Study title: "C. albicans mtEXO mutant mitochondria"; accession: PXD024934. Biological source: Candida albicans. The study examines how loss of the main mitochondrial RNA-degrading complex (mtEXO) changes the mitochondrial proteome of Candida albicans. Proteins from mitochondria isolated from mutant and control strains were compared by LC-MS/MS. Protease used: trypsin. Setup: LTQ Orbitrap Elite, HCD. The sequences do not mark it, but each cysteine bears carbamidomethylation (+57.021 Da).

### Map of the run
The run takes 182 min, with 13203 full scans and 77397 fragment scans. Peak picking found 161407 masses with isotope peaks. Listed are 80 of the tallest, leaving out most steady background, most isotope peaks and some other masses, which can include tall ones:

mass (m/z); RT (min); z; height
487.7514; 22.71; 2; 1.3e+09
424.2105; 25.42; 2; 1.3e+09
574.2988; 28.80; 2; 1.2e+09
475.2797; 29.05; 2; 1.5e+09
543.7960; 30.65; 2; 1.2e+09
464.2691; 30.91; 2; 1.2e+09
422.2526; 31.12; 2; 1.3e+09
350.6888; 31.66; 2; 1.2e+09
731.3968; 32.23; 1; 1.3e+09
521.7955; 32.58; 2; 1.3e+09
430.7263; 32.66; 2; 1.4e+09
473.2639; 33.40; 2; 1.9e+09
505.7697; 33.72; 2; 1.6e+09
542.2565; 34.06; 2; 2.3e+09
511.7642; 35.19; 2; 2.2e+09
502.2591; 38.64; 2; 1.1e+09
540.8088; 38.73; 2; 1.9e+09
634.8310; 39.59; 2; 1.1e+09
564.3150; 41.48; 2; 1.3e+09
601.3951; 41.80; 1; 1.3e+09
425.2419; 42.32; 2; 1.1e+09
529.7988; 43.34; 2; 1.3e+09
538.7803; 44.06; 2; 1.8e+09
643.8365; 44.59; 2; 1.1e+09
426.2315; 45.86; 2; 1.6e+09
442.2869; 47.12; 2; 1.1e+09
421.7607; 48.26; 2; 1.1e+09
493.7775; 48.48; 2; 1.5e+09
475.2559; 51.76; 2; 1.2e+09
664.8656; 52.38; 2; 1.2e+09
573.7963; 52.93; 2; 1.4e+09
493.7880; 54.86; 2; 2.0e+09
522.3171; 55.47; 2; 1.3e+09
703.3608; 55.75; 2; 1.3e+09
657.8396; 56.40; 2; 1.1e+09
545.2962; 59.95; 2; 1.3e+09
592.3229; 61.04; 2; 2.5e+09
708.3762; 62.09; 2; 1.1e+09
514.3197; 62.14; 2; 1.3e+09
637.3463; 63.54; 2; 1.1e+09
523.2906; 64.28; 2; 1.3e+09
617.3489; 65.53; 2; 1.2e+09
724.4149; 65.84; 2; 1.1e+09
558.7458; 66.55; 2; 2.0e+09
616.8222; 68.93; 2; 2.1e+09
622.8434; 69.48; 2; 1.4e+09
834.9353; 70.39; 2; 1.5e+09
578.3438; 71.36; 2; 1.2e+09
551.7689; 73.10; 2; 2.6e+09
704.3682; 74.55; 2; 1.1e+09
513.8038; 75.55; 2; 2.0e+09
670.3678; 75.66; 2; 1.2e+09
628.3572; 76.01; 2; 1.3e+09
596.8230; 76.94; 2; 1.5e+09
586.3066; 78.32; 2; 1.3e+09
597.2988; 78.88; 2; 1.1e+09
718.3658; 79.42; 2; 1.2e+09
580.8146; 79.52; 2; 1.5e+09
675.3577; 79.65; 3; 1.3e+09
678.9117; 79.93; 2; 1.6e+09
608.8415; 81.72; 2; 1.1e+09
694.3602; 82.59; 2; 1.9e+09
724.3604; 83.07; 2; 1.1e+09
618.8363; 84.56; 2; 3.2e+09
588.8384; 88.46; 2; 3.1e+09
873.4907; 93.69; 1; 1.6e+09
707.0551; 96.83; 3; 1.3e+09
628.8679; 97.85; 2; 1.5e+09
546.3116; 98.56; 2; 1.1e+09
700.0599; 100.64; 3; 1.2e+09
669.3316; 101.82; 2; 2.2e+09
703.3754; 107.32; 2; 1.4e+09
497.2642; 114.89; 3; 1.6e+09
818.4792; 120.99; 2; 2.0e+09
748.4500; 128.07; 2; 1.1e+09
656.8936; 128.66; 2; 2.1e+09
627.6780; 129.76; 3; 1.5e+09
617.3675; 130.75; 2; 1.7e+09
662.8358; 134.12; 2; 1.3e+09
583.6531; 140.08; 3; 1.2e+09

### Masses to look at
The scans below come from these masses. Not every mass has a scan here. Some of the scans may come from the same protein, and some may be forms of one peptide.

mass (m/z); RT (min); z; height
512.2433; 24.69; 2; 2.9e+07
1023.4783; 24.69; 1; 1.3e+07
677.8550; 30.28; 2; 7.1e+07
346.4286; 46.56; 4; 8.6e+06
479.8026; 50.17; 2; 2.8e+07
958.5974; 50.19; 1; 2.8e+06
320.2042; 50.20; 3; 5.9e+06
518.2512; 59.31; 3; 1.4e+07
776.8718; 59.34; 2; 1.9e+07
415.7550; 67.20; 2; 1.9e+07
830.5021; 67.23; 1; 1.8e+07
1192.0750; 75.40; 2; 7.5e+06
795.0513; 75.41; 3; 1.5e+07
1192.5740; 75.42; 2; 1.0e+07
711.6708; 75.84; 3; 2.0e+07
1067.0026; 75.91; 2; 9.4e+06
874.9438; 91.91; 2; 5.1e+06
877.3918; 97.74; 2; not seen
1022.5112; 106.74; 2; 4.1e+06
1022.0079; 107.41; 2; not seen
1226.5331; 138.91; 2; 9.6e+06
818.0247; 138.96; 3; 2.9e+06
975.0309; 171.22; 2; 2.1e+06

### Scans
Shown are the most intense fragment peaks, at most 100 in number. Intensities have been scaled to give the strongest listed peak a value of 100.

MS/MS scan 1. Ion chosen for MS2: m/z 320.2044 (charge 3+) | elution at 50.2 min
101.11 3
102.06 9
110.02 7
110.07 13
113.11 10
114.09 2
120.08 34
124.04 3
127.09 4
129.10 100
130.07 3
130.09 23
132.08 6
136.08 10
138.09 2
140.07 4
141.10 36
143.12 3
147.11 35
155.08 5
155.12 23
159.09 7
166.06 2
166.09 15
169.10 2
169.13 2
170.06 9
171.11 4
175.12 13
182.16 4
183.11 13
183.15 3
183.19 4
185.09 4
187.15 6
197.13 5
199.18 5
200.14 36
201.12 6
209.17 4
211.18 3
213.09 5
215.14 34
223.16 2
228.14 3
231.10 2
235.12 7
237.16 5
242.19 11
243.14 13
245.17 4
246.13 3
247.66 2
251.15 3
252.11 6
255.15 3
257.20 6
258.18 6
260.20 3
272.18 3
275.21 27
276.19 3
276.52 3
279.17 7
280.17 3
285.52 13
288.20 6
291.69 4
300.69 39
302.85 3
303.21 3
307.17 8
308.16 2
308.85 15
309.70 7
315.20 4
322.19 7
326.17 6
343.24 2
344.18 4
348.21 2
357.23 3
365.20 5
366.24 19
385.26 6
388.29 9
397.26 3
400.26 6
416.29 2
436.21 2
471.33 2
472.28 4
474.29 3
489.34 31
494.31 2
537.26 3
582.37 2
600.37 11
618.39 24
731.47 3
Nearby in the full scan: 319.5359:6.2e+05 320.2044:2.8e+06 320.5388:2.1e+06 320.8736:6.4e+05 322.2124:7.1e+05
Assignments: 147.11 y1 +K, 275.21 y2 +K, 388.29 y3 +L, 489.34 y4 +T, 245.17 y4²⁺, 618.39 y5 +E, 309.70 y5²⁺, 731.47 y6 +L, 366.24 y6²⁺, 228.14 b2 +NI, 129.10 y1-H2O, 130.09 y1-NH3, 257.20 y2-H2O, 258.18 y2-NH3, 471.33 y4-H2O, 600.37 y5-H2O, 300.69 y5-H2O²⁺, 357.23 y6-H2O²⁺, 200.14 a2, 326.17 internal LET-H2O, 343.24 internal TLK, 344.18 internal LET, 472.28 internal ETLK, 101.11 K immonium, 102.06 E immonium
Ranked matches:
  NILETLKK [very high, 99%]

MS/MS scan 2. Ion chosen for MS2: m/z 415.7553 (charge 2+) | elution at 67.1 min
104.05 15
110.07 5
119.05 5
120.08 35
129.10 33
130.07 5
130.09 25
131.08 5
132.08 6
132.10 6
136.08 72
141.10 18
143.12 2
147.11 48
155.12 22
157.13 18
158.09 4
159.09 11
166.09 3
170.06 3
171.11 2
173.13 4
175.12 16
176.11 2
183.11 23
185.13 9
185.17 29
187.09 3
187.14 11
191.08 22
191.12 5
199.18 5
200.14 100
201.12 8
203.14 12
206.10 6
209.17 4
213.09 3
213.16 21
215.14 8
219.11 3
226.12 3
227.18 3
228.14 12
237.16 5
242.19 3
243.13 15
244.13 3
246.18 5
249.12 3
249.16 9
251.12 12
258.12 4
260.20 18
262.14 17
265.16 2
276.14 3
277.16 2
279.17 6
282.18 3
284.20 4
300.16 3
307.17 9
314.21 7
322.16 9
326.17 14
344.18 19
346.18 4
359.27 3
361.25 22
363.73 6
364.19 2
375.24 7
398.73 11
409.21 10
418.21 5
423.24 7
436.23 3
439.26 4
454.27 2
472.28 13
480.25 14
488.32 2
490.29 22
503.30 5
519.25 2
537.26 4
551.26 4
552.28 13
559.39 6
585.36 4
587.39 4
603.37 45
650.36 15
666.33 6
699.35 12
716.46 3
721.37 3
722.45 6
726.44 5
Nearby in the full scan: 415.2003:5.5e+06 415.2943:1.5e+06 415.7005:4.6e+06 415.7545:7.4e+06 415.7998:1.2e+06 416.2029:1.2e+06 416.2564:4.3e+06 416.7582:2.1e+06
Compared with scan 1, the neutral mass is about 128.10 Da lighter. Shared peaks include that scan's b2 and y1. Shifted by that mass: that scan's y3 to 260.20 (y2 here), y4 to 361.25 (y3 here), y5 to 490.29 (y4 here), y6 to 603.37 (y5 here).
Assignments: 147.11 y1 +K, 260.20 y2 +L, 361.25 y3 +T, 490.29 y4 +E, 603.37 y5 +L, 716.46 y6 +I, 228.14 b2 +NI, 129.10 y1-H2O, 130.09 y1-NH3, 242.19 y2-H2O, 472.28 y4-H2O, 585.36 y5-H2O, 200.14 a2, 326.17 internal LET-H2O, 344.18 internal LET
Ranked matches:
  NILETLK [very high, 99%]

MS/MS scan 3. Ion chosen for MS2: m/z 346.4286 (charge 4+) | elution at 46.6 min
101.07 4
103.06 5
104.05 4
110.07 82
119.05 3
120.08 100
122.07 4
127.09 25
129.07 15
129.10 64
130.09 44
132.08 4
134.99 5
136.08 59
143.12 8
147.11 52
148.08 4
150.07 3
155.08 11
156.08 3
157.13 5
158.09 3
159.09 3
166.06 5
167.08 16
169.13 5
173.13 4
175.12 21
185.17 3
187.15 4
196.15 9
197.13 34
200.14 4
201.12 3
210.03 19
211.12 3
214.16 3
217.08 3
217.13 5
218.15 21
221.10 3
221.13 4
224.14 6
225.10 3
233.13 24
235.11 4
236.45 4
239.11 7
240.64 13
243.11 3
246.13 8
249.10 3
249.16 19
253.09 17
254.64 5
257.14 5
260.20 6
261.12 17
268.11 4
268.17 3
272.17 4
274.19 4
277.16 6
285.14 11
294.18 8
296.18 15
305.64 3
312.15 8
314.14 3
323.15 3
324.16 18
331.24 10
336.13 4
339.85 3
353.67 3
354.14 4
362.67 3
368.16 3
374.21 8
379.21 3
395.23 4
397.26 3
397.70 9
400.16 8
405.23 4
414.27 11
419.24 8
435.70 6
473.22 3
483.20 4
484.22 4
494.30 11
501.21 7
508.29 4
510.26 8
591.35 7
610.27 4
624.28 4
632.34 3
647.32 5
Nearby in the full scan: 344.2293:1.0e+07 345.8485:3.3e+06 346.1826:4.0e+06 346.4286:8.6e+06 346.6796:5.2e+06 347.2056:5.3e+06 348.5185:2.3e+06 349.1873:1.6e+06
Assignments: 147.11 y1 +K, 218.15 y2 +A, 331.24 y3 +L, 494.30 y4 +Y, 591.35 y5 +P, 296.18 y5²⁺, 277.16 y7³⁺ +TH, 155.08 b2 +GP, 129.10 y1-H2O, 130.09 y1-NH3, 200.14 y2-H2O, 201.12 y2-NH3, 127.09 a2, 211.12 internal HT-CO, 221.10 internal HT-H2O, 225.10 internal DH-CO, 233.13 internal PY-CO, 239.11 internal HT, 253.09 internal DH, 261.12 internal PY, 336.13 internal DHT-H2O, 354.14 internal DHT, 374.21 internal PYL, 400.16 internal FDH, 501.21 internal FDHT, 110.07 H immonium, 120.08 F immonium, 136.08 Y immonium
Ranked matches:
  GPFDHTHPYLAK [very high, 99%]

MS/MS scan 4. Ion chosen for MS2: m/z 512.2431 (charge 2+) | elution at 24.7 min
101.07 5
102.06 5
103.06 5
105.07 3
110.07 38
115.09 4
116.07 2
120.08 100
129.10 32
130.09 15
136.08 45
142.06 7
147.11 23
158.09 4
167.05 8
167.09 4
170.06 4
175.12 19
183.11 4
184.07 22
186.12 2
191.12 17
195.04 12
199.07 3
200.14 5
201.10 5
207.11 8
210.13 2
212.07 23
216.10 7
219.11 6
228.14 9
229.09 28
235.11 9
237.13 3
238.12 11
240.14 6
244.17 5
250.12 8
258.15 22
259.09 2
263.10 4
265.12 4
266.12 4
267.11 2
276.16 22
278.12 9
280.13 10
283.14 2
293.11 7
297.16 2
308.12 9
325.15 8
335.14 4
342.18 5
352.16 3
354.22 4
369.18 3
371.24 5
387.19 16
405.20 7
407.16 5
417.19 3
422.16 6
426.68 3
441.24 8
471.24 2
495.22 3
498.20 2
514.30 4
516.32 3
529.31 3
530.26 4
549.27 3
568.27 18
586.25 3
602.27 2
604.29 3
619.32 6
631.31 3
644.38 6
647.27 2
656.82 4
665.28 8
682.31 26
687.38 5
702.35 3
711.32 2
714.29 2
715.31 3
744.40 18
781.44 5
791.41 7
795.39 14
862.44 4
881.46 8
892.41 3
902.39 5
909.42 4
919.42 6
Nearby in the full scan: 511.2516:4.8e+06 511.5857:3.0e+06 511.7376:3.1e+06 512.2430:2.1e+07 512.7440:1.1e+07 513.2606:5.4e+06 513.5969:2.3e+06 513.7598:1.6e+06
Assignments: 147.11 y1 +K, 276.16 y2 +E, 405.20 y3 +E, 568.27 y4 +Y, 682.31 y5 +N, 795.39 y6 +L, 229.09 b2 +NN, 342.18 b3 +L, 129.10 y1-H2O, 130.09 y1-NH3, 258.15 y2-H2O, 387.19 y3-H2O, 665.28 y5-NH3, 892.41 y7-NH3, 212.07 b2-NH3, 325.15 b3-NH3, 602.27 b5-NH3, 201.10 a2, 407.16 internal NYE, 102.06 E immonium, 136.08 Y immonium
Ranked matches:
  NNLNYEEK [very high, 99%]

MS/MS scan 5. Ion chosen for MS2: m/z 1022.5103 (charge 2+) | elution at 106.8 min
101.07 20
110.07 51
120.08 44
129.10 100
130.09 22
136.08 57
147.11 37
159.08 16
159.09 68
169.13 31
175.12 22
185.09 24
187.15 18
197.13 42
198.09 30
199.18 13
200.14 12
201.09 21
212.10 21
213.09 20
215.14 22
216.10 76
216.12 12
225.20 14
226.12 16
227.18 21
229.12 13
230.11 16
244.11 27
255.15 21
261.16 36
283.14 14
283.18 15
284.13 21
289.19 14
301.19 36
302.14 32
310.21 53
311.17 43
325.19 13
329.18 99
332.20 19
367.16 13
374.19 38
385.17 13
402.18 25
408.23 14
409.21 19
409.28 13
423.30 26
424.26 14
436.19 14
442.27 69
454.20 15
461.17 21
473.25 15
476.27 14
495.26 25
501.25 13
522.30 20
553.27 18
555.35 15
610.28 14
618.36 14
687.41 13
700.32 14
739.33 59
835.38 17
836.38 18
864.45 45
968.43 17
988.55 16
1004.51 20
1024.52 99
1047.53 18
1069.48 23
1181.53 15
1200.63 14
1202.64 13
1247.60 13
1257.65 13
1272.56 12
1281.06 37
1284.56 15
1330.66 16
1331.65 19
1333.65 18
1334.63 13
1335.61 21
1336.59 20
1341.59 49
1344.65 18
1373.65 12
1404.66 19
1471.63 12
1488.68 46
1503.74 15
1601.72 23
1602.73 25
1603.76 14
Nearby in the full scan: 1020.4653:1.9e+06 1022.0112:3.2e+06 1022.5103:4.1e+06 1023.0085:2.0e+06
Assignments: 147.11 y1 +K, 261.16 y2 +N, 332.20 y3 +A, 495.26 y4 +Y, 610.28 y5 +D, 739.33 y6 +E, 968.43 y9 +GTA, 1069.48 y10 +T, 1284.56 y12 +SQ, 1341.59 y13 +G, 1488.68 y14 +F, 1601.72 y15 +L, 216.10 b2 +NT, 329.18 b3 +L, 442.27 b4 +L, 555.35 b5 +L, 129.10 y1-H2O, 130.09 y1-NH3, 1471.63 y14-NH3, 198.09 b2-H2O, 311.17 b3-H2O, 424.26 b4-H2O, 301.19 a3, 212.10 internal GTA-H2O, 230.11 internal GTA, 284.13 internal TAE-H2O, 302.14 internal TAE, 101.07 Q immonium, 120.08 F immonium, 136.08 Y immonium, 1602.73 y15 iso1
Ranked matches:
  NTLLLFGSQTGTAEDYANK with an M+1 precursor [very high, 99%]

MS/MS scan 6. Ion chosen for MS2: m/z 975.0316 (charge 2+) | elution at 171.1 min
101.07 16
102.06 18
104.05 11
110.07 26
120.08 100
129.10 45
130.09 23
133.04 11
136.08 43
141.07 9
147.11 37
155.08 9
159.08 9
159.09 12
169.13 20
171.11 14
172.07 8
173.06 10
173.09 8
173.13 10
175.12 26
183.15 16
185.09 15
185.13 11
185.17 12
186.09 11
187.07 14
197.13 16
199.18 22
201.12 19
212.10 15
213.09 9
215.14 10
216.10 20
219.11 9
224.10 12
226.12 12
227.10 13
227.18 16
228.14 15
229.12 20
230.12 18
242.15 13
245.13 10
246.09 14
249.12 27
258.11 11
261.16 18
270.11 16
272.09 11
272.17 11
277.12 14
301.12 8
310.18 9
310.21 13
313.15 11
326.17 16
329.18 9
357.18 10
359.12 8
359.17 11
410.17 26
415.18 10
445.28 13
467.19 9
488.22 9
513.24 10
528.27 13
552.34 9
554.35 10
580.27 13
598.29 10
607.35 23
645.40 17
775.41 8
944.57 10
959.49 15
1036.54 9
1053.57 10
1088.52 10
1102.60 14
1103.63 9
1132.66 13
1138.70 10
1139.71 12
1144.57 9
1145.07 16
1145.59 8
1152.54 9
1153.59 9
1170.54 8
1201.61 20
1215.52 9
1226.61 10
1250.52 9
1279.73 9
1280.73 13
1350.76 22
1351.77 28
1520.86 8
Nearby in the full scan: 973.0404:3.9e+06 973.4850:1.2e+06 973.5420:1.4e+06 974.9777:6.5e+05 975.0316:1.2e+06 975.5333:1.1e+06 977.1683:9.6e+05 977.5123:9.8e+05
Assignments: 147.11 y1 +K, 261.16 y2 +N, 445.28 y4 +AL, 645.40 y6 +SL, 944.57 y9 +SLV, 1132.66 y11 +TS, 1279.73 y12 +F, 1350.76 y13 +A, 1520.86 y15 +GI, 173.06 b2 +DG, 270.11 b3 +P, 598.29 b7, 129.10 y1-H2O, 130.09 y1-NH3, 410.17 b5-H2O, 467.19 b6-H2O, 580.27 b7-H2O, 216.10 internal SAG, 242.15 internal AGI, 313.15 internal GPSA, 329.18 internal SAGI, 120.08 F immonium, 1280.73 y12 iso1, 1351.77 y13 iso1
Ranked matches:
  DGPSAGIAFTSSLVSLALNK with an M+1 precursor [very high, 99%]

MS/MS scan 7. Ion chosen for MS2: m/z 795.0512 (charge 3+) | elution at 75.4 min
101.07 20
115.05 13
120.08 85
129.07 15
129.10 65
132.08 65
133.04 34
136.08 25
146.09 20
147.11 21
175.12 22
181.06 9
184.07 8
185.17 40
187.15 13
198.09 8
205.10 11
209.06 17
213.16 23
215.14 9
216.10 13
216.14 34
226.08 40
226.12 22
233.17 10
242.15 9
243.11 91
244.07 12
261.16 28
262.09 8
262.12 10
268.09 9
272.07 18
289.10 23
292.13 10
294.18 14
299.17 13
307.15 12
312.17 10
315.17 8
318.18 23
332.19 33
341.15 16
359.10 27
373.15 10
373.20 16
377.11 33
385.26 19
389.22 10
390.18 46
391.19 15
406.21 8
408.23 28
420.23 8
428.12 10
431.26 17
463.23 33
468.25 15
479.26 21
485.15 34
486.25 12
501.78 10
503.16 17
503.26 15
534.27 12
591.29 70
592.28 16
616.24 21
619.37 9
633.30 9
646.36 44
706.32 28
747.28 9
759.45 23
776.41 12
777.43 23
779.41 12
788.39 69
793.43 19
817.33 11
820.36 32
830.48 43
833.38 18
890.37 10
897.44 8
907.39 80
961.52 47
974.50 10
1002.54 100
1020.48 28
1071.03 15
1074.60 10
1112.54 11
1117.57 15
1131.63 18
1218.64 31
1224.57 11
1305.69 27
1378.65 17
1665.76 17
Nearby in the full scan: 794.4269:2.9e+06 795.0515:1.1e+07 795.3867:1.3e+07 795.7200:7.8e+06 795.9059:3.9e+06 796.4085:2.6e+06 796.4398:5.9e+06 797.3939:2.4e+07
Assignments: 175.12 y1 +R, 406.21 y4 +GSS, 463.23 y5 +G, 534.27 y6 +A, 591.29 y7 +G, 706.32 y8 +D, 820.36 y9 +N, 907.39 y10 +S, 1020.48 y11 +L, 1224.57 y13 +GF, 1665.76 y17, 833.38 y17²⁺, 897.44 y18²⁺ +K, 1071.03 y21²⁺ +FLS, 243.11 b2 +NQ, 390.18 b3 +F, 503.26 b4 +L, 408.23 b7²⁺ +SKP, 890.37 y10-NH3, 226.08 b2-NH3, 373.15 b3-NH3, 315.17 internal LSN, 318.18 internal GFL, 341.15 internal PQD, 389.22 internal QFL, 101.07 Q immonium, 120.08 F immonium
Ranked matches:
  NQFLSKPQDTGFLSNDGAGGSSR [very high, 99%]
Likely co-fragmented peptide: IVCTDPQGTSFPLR/2 at m/z 795.90, with 213.16 b2, 385.26 y3, 777.43 y7, 1002.54 y9, 1117.57 y10, 1378.65 y12

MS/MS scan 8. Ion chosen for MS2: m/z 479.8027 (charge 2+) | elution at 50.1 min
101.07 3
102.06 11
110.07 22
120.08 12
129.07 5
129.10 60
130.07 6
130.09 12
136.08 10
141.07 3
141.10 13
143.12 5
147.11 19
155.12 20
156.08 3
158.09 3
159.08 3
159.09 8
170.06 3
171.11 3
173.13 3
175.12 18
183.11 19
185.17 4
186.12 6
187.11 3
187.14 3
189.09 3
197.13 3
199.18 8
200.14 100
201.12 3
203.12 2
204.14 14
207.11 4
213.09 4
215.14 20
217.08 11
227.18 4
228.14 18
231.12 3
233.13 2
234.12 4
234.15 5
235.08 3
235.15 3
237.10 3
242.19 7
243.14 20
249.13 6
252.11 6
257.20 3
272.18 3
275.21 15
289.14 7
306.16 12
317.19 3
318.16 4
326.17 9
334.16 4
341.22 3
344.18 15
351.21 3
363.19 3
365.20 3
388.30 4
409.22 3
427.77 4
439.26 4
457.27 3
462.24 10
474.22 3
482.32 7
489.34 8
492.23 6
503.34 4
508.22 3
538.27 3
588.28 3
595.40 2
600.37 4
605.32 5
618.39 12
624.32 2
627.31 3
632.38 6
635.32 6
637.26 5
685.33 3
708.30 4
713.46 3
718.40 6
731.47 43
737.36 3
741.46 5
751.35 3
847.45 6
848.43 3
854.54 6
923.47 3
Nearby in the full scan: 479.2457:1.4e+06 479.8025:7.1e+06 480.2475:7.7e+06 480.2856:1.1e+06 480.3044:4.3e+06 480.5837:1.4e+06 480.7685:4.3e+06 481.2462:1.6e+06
Same neutral mass as scan 1, in a different charge state and at about the same time. Recurring here: that scan's b2, y1, y2, y3, y4, y5 and y6.
Assignments: 147.11 y1 +K, 275.21 y2 +K, 388.30 y3 +L, 489.34 y4 +T, 618.39 y5 +E, 731.47 y6 +L, 228.14 b2 +NI, 341.22 b3 +L, 129.10 y1-H2O, 130.09 y1-NH3, 257.20 y2-H2O, 600.37 y5-H2O, 713.46 y6-H2O, 200.14 a2, 326.17 internal LET-H2O, 344.18 internal LET, 457.27 internal ILET, 102.06 E immonium
Ranked matches:
  NILETLKK [very high, 99%]

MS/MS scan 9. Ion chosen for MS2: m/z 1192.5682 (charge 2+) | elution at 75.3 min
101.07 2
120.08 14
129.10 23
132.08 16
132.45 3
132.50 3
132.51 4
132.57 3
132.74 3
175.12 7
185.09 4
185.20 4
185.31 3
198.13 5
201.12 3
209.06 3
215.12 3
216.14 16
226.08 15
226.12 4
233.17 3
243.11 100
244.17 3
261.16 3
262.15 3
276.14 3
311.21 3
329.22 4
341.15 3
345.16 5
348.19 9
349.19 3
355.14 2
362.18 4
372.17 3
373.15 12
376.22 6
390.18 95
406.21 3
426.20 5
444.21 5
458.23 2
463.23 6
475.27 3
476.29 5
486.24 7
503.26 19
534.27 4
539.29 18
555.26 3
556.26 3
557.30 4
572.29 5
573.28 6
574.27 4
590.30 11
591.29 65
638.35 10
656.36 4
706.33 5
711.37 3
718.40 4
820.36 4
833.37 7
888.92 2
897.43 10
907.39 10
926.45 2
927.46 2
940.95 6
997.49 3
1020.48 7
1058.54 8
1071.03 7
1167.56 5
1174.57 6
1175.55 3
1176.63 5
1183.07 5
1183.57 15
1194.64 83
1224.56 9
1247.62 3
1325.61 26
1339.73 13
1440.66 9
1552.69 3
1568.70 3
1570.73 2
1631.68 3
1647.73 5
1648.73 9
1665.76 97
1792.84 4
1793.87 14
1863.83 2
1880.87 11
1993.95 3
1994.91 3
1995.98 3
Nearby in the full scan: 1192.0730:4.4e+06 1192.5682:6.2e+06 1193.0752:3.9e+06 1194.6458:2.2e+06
Assignments: 175.12 y1 +R, 262.15 y2 +S, 349.19 y3 +S, 406.21 y4 +G, 463.23 y5 +G, 534.27 y6 +A, 591.29 y7 +G, 706.33 y8 +D, 820.36 y9 +N, 907.39 y10 +S, 1020.48 y11 +L, 1167.56 y12 +F, 1224.56 y13 +G, 1325.61 y14 +T, 1440.66 y15 +D, 1568.70 y16 +Q, 1665.76 y17 +P, 833.37 y17²⁺, 1793.87 y18 +K, 897.43 y18²⁺, 1880.87 y19 +S, 940.95 y19²⁺, 1993.95 y20 +L, 997.49 y20²⁺, 1071.03 y21²⁺ +F, 243.11 b2 +NQ, 390.18 b3 +F, 503.26 b4 +L, 590.30 b5 +S, 718.40 b6 +K, 1058.54 b9 +PQD, 1792.84 b16, 573.28 y7-H2O, 1647.73 y17-H2O, 1648.73 y17-NH3, 888.92 y18-NH3²⁺, 226.08 b2-NH3, 372.17 b3-H2O, 373.15 b3-NH3, 486.24 b4-NH3, 572.29 b5-H2O, 215.12 a2, 362.18 a3, 475.27 a4, 1183.07 parent-H2O²⁺, 1183.57 parent-NH3²⁺, 198.13 internal PQ-CO, 201.12 internal LS, 216.14 internal SK, 226.12 internal PQ, 233.17 internal FL-CO, 261.16 internal FL, 276.14 internal QF, 311.21 internal LSK-H2O, 329.22 internal LSK, 341.15 internal PQD, 348.19 internal FLS, 476.29 internal FLSK, 101.07 Q immonium, 120.08 F immonium
Ranked matches:
  NQFLSKPQDTGFLSNDGAGGSSR with an M+1 precursor [very high, 99%]

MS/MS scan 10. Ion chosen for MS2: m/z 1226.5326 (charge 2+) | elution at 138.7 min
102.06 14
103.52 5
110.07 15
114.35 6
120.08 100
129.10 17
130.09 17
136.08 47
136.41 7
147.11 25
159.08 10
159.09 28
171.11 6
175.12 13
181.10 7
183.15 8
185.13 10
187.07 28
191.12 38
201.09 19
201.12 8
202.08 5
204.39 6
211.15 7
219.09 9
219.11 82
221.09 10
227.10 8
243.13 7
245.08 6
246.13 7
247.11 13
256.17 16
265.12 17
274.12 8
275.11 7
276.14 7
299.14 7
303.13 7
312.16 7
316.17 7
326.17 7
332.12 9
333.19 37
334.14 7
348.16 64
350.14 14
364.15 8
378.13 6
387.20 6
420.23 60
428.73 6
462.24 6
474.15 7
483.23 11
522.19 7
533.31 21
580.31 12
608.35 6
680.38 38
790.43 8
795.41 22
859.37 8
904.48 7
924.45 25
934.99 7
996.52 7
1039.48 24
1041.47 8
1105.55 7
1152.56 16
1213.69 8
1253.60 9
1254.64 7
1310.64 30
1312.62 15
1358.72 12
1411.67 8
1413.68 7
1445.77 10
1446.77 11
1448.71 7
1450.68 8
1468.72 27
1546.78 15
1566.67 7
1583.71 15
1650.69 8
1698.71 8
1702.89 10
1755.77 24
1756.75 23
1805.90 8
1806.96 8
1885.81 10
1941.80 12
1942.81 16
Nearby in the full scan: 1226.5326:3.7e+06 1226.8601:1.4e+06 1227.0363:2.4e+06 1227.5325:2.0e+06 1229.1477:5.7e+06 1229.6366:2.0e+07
Assignments: 147.11 y1 +K, 333.19 y2 +W, 420.23 y3 +S, 533.31 y4 +L, 680.38 y5 +F, 795.41 y6 +D, 924.45 y7 +E, 1039.48 y8 +D, 1152.56 y9 +L, 1253.60 y10 +T, 1310.64 y11 +G, 1411.67 y12 +T, 1468.72 y13 +G, 1583.71 y14 +D, 1755.77 y16 +GD, 219.11 b2 +FA, 348.16 b3 +E, 129.10 y1-H2O, 130.09 y1-NH3, 316.17 y2-NH3, 1450.68 y13-H2O, 1566.67 y14-NH3, 191.12 a2, 159.08 internal GT, 187.07 internal GE, 201.09 internal AE, 201.12 internal LS, 221.09 internal YG, 245.08 internal DE, 246.13 internal SW-CO, 274.12 internal SW, 332.12 internal EYG-H2O, 350.14 internal EYG, 364.15 internal AEY, 387.20 internal LSW, 102.06 E immonium, 120.08 F immonium, 136.08 Y immonium, 159.09 W immonium
Ranked matches:
  FAEYGEGDDGTGTLDEDFLSWK [very high, 99%]

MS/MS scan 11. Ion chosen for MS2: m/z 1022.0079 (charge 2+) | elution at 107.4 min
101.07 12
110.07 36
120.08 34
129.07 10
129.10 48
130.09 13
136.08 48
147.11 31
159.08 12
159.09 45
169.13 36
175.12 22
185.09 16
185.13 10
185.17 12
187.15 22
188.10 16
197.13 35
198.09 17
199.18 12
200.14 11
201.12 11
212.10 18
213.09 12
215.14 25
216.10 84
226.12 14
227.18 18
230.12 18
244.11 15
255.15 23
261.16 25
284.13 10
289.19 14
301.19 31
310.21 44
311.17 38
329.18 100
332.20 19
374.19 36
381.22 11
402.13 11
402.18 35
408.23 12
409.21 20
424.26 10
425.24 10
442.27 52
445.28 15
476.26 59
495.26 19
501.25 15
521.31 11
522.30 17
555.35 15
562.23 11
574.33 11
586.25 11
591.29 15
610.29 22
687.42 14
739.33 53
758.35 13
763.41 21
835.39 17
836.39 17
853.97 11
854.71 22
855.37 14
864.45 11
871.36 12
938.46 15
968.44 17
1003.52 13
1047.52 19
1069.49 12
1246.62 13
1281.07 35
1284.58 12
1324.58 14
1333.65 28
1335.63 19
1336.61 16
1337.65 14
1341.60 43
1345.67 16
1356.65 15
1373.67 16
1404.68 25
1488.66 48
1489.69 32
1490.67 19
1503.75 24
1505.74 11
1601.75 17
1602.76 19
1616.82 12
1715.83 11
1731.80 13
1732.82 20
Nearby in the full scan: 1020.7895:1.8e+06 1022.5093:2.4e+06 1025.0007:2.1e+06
Assignments: 147.11 y1 +K, 261.16 y2 +N, 332.20 y3 +A, 495.26 y4 +Y, 610.29 y5 +D, 739.33 y6 +E, 968.44 y9 +GTA, 1069.49 y10 +T, 1284.58 y12 +SQ, 1341.60 y13 +G, 1488.66 y14 +F, 1601.75 y15 +L, 216.10 b2 +NT, 329.18 b3 +L, 442.27 b4 +L, 555.35 b5 +L, 129.10 y1-H2O, 130.09 y1-NH3, 1324.58 y13-NH3, 198.09 b2-H2O, 311.17 b3-H2O, 424.26 b4-H2O, 425.24 b4-NH3, 188.10 a2, 301.19 a3, 212.10 internal GTA-H2O, 230.12 internal GTA, 101.07 Q immonium, 120.08 F immonium, 136.08 Y immonium, 1602.76 y15 iso1
Ranked matches:
  NTLLLFGSQTGTAEDYANK [very high, 99%]

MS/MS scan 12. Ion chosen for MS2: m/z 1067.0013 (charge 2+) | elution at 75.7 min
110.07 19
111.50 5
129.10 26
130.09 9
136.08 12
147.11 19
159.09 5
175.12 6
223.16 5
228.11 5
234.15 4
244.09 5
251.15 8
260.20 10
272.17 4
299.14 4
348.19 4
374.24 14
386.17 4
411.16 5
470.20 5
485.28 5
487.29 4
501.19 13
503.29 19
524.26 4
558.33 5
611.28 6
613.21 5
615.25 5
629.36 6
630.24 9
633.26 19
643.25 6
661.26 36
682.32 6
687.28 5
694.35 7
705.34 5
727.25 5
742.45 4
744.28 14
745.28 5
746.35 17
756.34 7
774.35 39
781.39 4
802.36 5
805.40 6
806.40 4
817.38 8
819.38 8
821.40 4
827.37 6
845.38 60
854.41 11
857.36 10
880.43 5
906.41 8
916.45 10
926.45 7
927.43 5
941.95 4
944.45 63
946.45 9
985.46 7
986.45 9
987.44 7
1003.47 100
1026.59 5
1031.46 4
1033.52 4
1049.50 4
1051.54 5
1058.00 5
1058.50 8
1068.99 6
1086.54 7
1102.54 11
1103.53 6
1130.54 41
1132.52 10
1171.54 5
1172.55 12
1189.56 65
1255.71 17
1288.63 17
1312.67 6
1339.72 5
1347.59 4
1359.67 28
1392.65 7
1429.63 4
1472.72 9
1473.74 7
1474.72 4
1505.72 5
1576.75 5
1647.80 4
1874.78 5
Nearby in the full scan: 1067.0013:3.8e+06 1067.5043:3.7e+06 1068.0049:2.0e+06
Assignments: 147.11 y1 +K, 260.20 y2 +I, 374.24 y3 +N, 503.29 y4 +E, 705.34 y6 +SD, 819.38 y7 +N, 906.41 y8 +S, 1003.47 y9 +P, 1189.56 y10 +W, 1288.63 y11 +V, 1359.67 y12 +A, 1472.72 y13 +L, 805.40 y14²⁺ +H, 941.95 y17²⁺ +TGD, 985.46 y18²⁺ +S, 661.26 b6, 774.35 b7 +L, 845.38 b8 +A, 944.45 b9 +V, 1130.54 b10 +W, 129.10 y1-H2O, 130.09 y1-NH3, 485.28 y4-H2O, 802.36 y7-NH3, 986.45 y9-NH3, 1171.54 y10-H2O, 854.41 y15-NH3²⁺, 643.25 b6-H2O, 756.34 b7-H2O, 827.37 b8-H2O, 926.45 b9-H2O, 633.26 a6, 746.35 a7, 817.38 a8, 916.45 a9, 1102.54 a10, 1058.00 parent-H2O²⁺, 1058.50 parent-NH3²⁺, 223.16 internal HL-CO, 244.09 internal EN, 251.15 internal HL, 299.14 internal PSN, 386.17 internal PSNS, 411.16 internal TGDH, 501.19 internal PSNSD, 630.24 internal PSNSDE, 110.07 H immonium, 136.08 Y immonium, 159.09 W immonium
Ranked matches:
  YSTGDHLAVWPSNSDENIK [very high, 99%]

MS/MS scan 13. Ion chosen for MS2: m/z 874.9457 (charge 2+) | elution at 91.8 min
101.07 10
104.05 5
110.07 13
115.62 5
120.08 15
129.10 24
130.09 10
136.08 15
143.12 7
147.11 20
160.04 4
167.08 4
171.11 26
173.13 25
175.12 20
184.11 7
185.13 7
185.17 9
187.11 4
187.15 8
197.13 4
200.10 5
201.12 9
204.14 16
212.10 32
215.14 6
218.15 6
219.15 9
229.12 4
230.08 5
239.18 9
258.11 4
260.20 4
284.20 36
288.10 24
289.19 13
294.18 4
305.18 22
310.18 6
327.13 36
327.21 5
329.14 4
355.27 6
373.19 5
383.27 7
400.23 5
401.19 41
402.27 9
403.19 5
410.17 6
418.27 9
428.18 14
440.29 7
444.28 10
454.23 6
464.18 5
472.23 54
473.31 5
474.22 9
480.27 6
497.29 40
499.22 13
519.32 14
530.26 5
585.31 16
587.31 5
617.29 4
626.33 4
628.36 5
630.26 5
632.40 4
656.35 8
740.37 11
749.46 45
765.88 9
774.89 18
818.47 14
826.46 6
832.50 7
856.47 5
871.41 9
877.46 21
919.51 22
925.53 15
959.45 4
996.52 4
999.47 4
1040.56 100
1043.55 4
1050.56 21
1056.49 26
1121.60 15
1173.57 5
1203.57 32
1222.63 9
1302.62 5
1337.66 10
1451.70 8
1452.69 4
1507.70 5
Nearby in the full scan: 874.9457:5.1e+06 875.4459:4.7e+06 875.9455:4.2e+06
Assignments: 147.11 y1 +K, 204.14 y2 +G, 305.18 y3 +T, 418.27 y4 +L, 519.32 y5 +T, 632.40 y6 +I, 818.47 y8 +GE, 919.51 y9 +T, 1050.56 y10 +M, 1121.60 y11 +A, 1222.63 y12 +T, 1337.66 y13 +D, 1451.70 y14 +N, 774.89 y15²⁺ +P, 201.12 b2 +SL, 129.10 y1-H2O, 130.09 y1-NH3, 187.11 y2-NH3, 765.88 y15-H2O²⁺, 173.13 a2, 327.13 internal PND, 428.18 internal PNDT, 499.22 internal PNDTA, 630.26 internal PNDTAM, 104.05 M immonium
Ranked matches:
  SLPNDTAMTGEITLTGK [very high, 99%]

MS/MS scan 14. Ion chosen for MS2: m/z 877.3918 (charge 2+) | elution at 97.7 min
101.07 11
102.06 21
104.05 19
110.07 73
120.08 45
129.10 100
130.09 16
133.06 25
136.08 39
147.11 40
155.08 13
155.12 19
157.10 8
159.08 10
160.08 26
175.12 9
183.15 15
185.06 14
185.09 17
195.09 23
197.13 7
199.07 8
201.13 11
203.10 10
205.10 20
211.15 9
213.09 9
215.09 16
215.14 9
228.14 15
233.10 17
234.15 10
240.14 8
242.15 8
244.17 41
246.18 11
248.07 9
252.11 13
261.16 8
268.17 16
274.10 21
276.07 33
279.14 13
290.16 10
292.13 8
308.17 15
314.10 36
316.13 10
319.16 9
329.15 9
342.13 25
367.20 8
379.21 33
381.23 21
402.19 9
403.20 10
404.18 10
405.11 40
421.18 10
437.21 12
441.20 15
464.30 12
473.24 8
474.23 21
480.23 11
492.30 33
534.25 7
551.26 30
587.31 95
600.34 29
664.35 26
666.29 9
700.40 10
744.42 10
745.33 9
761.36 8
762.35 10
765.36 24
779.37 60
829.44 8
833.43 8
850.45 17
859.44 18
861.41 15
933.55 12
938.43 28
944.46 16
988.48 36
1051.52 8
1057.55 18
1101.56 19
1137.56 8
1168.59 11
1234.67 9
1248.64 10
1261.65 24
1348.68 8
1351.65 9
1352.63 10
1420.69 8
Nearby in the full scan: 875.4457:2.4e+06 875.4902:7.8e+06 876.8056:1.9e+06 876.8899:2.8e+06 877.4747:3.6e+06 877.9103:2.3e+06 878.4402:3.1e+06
Assignments: 147.11 y1 +K, 246.18 y2 +V, 587.31 y5 +PDE, 700.40 y6 +I, 829.44 y7 +E, 944.46 y8 +D, 1057.55 y9 +L, 1348.68 y11 +YQ, 276.07 b2 +DC, 405.11 b3 +E, 129.10 y1-H2O, 130.09 y1-NH3, 1168.59 y10-NH3, 248.07 a2, 101.07 Q immonium, 102.06 E immonium, 136.08 Y immonium
Ranked matches:
  DCEYQLDEIPDEVK with an M+1 precursor [very high, 99%]

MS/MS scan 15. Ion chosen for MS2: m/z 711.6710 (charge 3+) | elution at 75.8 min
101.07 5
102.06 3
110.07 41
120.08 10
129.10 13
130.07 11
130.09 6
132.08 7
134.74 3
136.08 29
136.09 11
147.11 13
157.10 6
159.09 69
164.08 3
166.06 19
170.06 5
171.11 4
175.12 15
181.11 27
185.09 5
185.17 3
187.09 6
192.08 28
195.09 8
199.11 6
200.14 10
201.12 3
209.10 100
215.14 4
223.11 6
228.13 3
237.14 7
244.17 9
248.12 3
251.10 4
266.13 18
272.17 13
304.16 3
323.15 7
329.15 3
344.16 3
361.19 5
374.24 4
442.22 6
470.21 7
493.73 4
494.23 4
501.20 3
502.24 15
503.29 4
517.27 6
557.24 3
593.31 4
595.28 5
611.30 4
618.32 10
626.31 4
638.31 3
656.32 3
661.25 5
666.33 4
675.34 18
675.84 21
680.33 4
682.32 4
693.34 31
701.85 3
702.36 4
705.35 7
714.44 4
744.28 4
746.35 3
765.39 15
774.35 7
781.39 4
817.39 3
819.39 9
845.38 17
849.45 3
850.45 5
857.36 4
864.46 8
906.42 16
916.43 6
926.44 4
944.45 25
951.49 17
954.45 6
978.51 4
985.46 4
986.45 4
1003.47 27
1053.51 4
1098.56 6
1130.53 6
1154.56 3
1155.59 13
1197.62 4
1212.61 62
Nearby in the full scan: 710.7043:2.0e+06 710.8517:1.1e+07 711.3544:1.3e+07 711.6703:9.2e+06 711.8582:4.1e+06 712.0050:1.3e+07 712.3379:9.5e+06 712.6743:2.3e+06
Same neutral mass as scan 12, at another charge and at about the same time. Shared peaks include scan 12's y1, y3, y4, y6, y7, y8, y9 and y18²⁺.
Assignments: 147.11 y1 +K, 374.24 y3 +NI, 503.29 y4 +E, 618.32 y5 +D, 705.35 y6 +S, 819.39 y7 +N, 906.42 y8 +S, 1003.47 y9 +P, 502.24 y9²⁺, 595.28 y10²⁺ +W, 680.33 y12²⁺ +AV, 985.46 y18²⁺, 251.10 b2 +YS, 661.25 b6, 774.35 b7 +L, 845.38 b8 +A, 944.45 b9 +V, 1130.53 b10 +W, 129.10 y1-H2O, 130.09 y1-NH3, 986.45 y9-NH3, 493.73 y9-NH3²⁺, 926.44 b9-H2O, 223.11 a2, 746.35 a7, 817.39 a8, 501.20 internal PSNSD, 102.06 E immonium, 110.07 H immonium, 136.08 Y immonium, 159.09 W immonium, 494.23 y9-NH3²⁺ iso1
Ranked matches:
  YSTGDHLAVWPSNSDENIK [very high, 99%]

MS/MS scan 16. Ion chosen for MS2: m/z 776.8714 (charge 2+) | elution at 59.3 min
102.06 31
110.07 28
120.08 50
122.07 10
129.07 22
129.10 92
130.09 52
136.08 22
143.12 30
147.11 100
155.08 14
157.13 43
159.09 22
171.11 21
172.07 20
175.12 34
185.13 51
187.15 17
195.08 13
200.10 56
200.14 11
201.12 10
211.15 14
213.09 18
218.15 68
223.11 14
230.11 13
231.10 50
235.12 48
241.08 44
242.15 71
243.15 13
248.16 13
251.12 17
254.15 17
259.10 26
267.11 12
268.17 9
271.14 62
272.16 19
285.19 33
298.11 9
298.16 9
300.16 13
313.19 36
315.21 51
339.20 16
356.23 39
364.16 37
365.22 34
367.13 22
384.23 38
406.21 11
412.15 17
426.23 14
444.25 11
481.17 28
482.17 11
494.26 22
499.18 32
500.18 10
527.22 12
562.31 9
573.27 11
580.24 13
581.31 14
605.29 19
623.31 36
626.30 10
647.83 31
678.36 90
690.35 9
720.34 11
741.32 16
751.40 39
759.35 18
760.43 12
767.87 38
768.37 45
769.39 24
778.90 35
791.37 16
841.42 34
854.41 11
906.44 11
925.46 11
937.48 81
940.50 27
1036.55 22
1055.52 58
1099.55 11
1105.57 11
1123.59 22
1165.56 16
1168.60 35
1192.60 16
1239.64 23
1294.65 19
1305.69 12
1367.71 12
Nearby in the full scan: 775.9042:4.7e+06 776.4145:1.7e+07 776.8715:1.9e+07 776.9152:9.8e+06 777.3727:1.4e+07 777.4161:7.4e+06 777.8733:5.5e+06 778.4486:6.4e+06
Assignments: 147.11 y1 +K, 218.15 y2 +A, 365.22 y3 +F, 494.26 y4 +E, 623.31 y5 +E, 751.40 y6 +K, 937.48 y7 +W, 1036.55 y8 +V, 1123.59 y9 +S, 1294.65 y11 +GN, 647.83 y11²⁺, 259.10 b2 +EE, 129.10 y1-H2O, 130.09 y1-NH3, 200.14 y2-H2O, 201.12 y2-NH3, 605.29 y5-H2O, 1105.57 y9-H2O, 241.08 b2-H2O, 298.11 b3-H2O, 412.15 b4-H2O, 499.18 b5-H2O, 102.06 a1, 231.10 a2, 767.87 parent-H2O²⁺, 573.27 internal WKEE, 120.08 F immonium, 159.09 W immonium, 768.37 parent-H2O²⁺ iso1
Ranked matches:
  EEGNSVWKEEFAK [very high, 99%]

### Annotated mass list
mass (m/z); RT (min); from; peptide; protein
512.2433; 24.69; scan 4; NNLNYEEK; NCP1
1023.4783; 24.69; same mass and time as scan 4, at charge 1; NNLNYEEK; NCP1
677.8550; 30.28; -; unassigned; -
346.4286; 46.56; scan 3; GPFDHTHPYLAK; NCP1
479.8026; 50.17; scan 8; NILETLKK; NCP1
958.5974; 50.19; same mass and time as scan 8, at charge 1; NILETLKK; NCP1
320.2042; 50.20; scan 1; NILETLKK; NCP1
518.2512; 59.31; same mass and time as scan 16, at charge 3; EEGNSVWKEEFAK; PIM1
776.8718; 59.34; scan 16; EEGNSVWKEEFAK; PIM1
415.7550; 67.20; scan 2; NILETLK; NCP1
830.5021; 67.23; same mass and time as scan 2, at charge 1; NILETLK; NCP1
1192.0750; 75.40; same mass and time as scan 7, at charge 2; NQFLSKPQDTGFLSNDGAGGSSR; NCP1
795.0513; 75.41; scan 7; NQFLSKPQDTGFLSNDGAGGSSR; NCP1
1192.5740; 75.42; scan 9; NQFLSKPQDTGFLSNDGAGGSSR with an M+1 precursor; NCP1
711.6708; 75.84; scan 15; YSTGDHLAVWPSNSDENIK; NCP1
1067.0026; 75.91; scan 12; YSTGDHLAVWPSNSDENIK; NCP1
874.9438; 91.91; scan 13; SLPNDTAMTGEITLTGK; PIM1
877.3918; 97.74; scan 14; DCEYQLDEIPDEVK with an M+1 precursor; PIM1
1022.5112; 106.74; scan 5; NTLLLFGSQTGTAEDYANK with an M+1 precursor; NCP1
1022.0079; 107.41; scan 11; NTLLLFGSQTGTAEDYANK; NCP1
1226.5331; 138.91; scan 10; FAEYGEGDDGTGTLDEDFLSWK; NCP1
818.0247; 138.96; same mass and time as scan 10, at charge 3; FAEYGEGDDGTGTLDEDFLSWK; NCP1
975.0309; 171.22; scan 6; DGPSAGIAFTSSLVSLALNK with an M+1 precursor; PIM1

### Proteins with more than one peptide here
- Scans 1, 2, 3, 4, 5, 7, 8, 9, 10, 11, 12 and 15: 8 peptides of NADPH--cytochrome P450 reductase (NCP1, A0A1D8PLR7). These scans cover residues 25-55, 59-77, 179-200, 209-216, 259-270 and 299-317 of its 680 residues.
- Scans 6, 13, 14 and 16: 4 peptides of Lon protease homolog, mitochondrial (PIM1, Q5A6N1). These scans cover residues 952-988, 1015-1028 and 1053-1065 of its 1078 residues.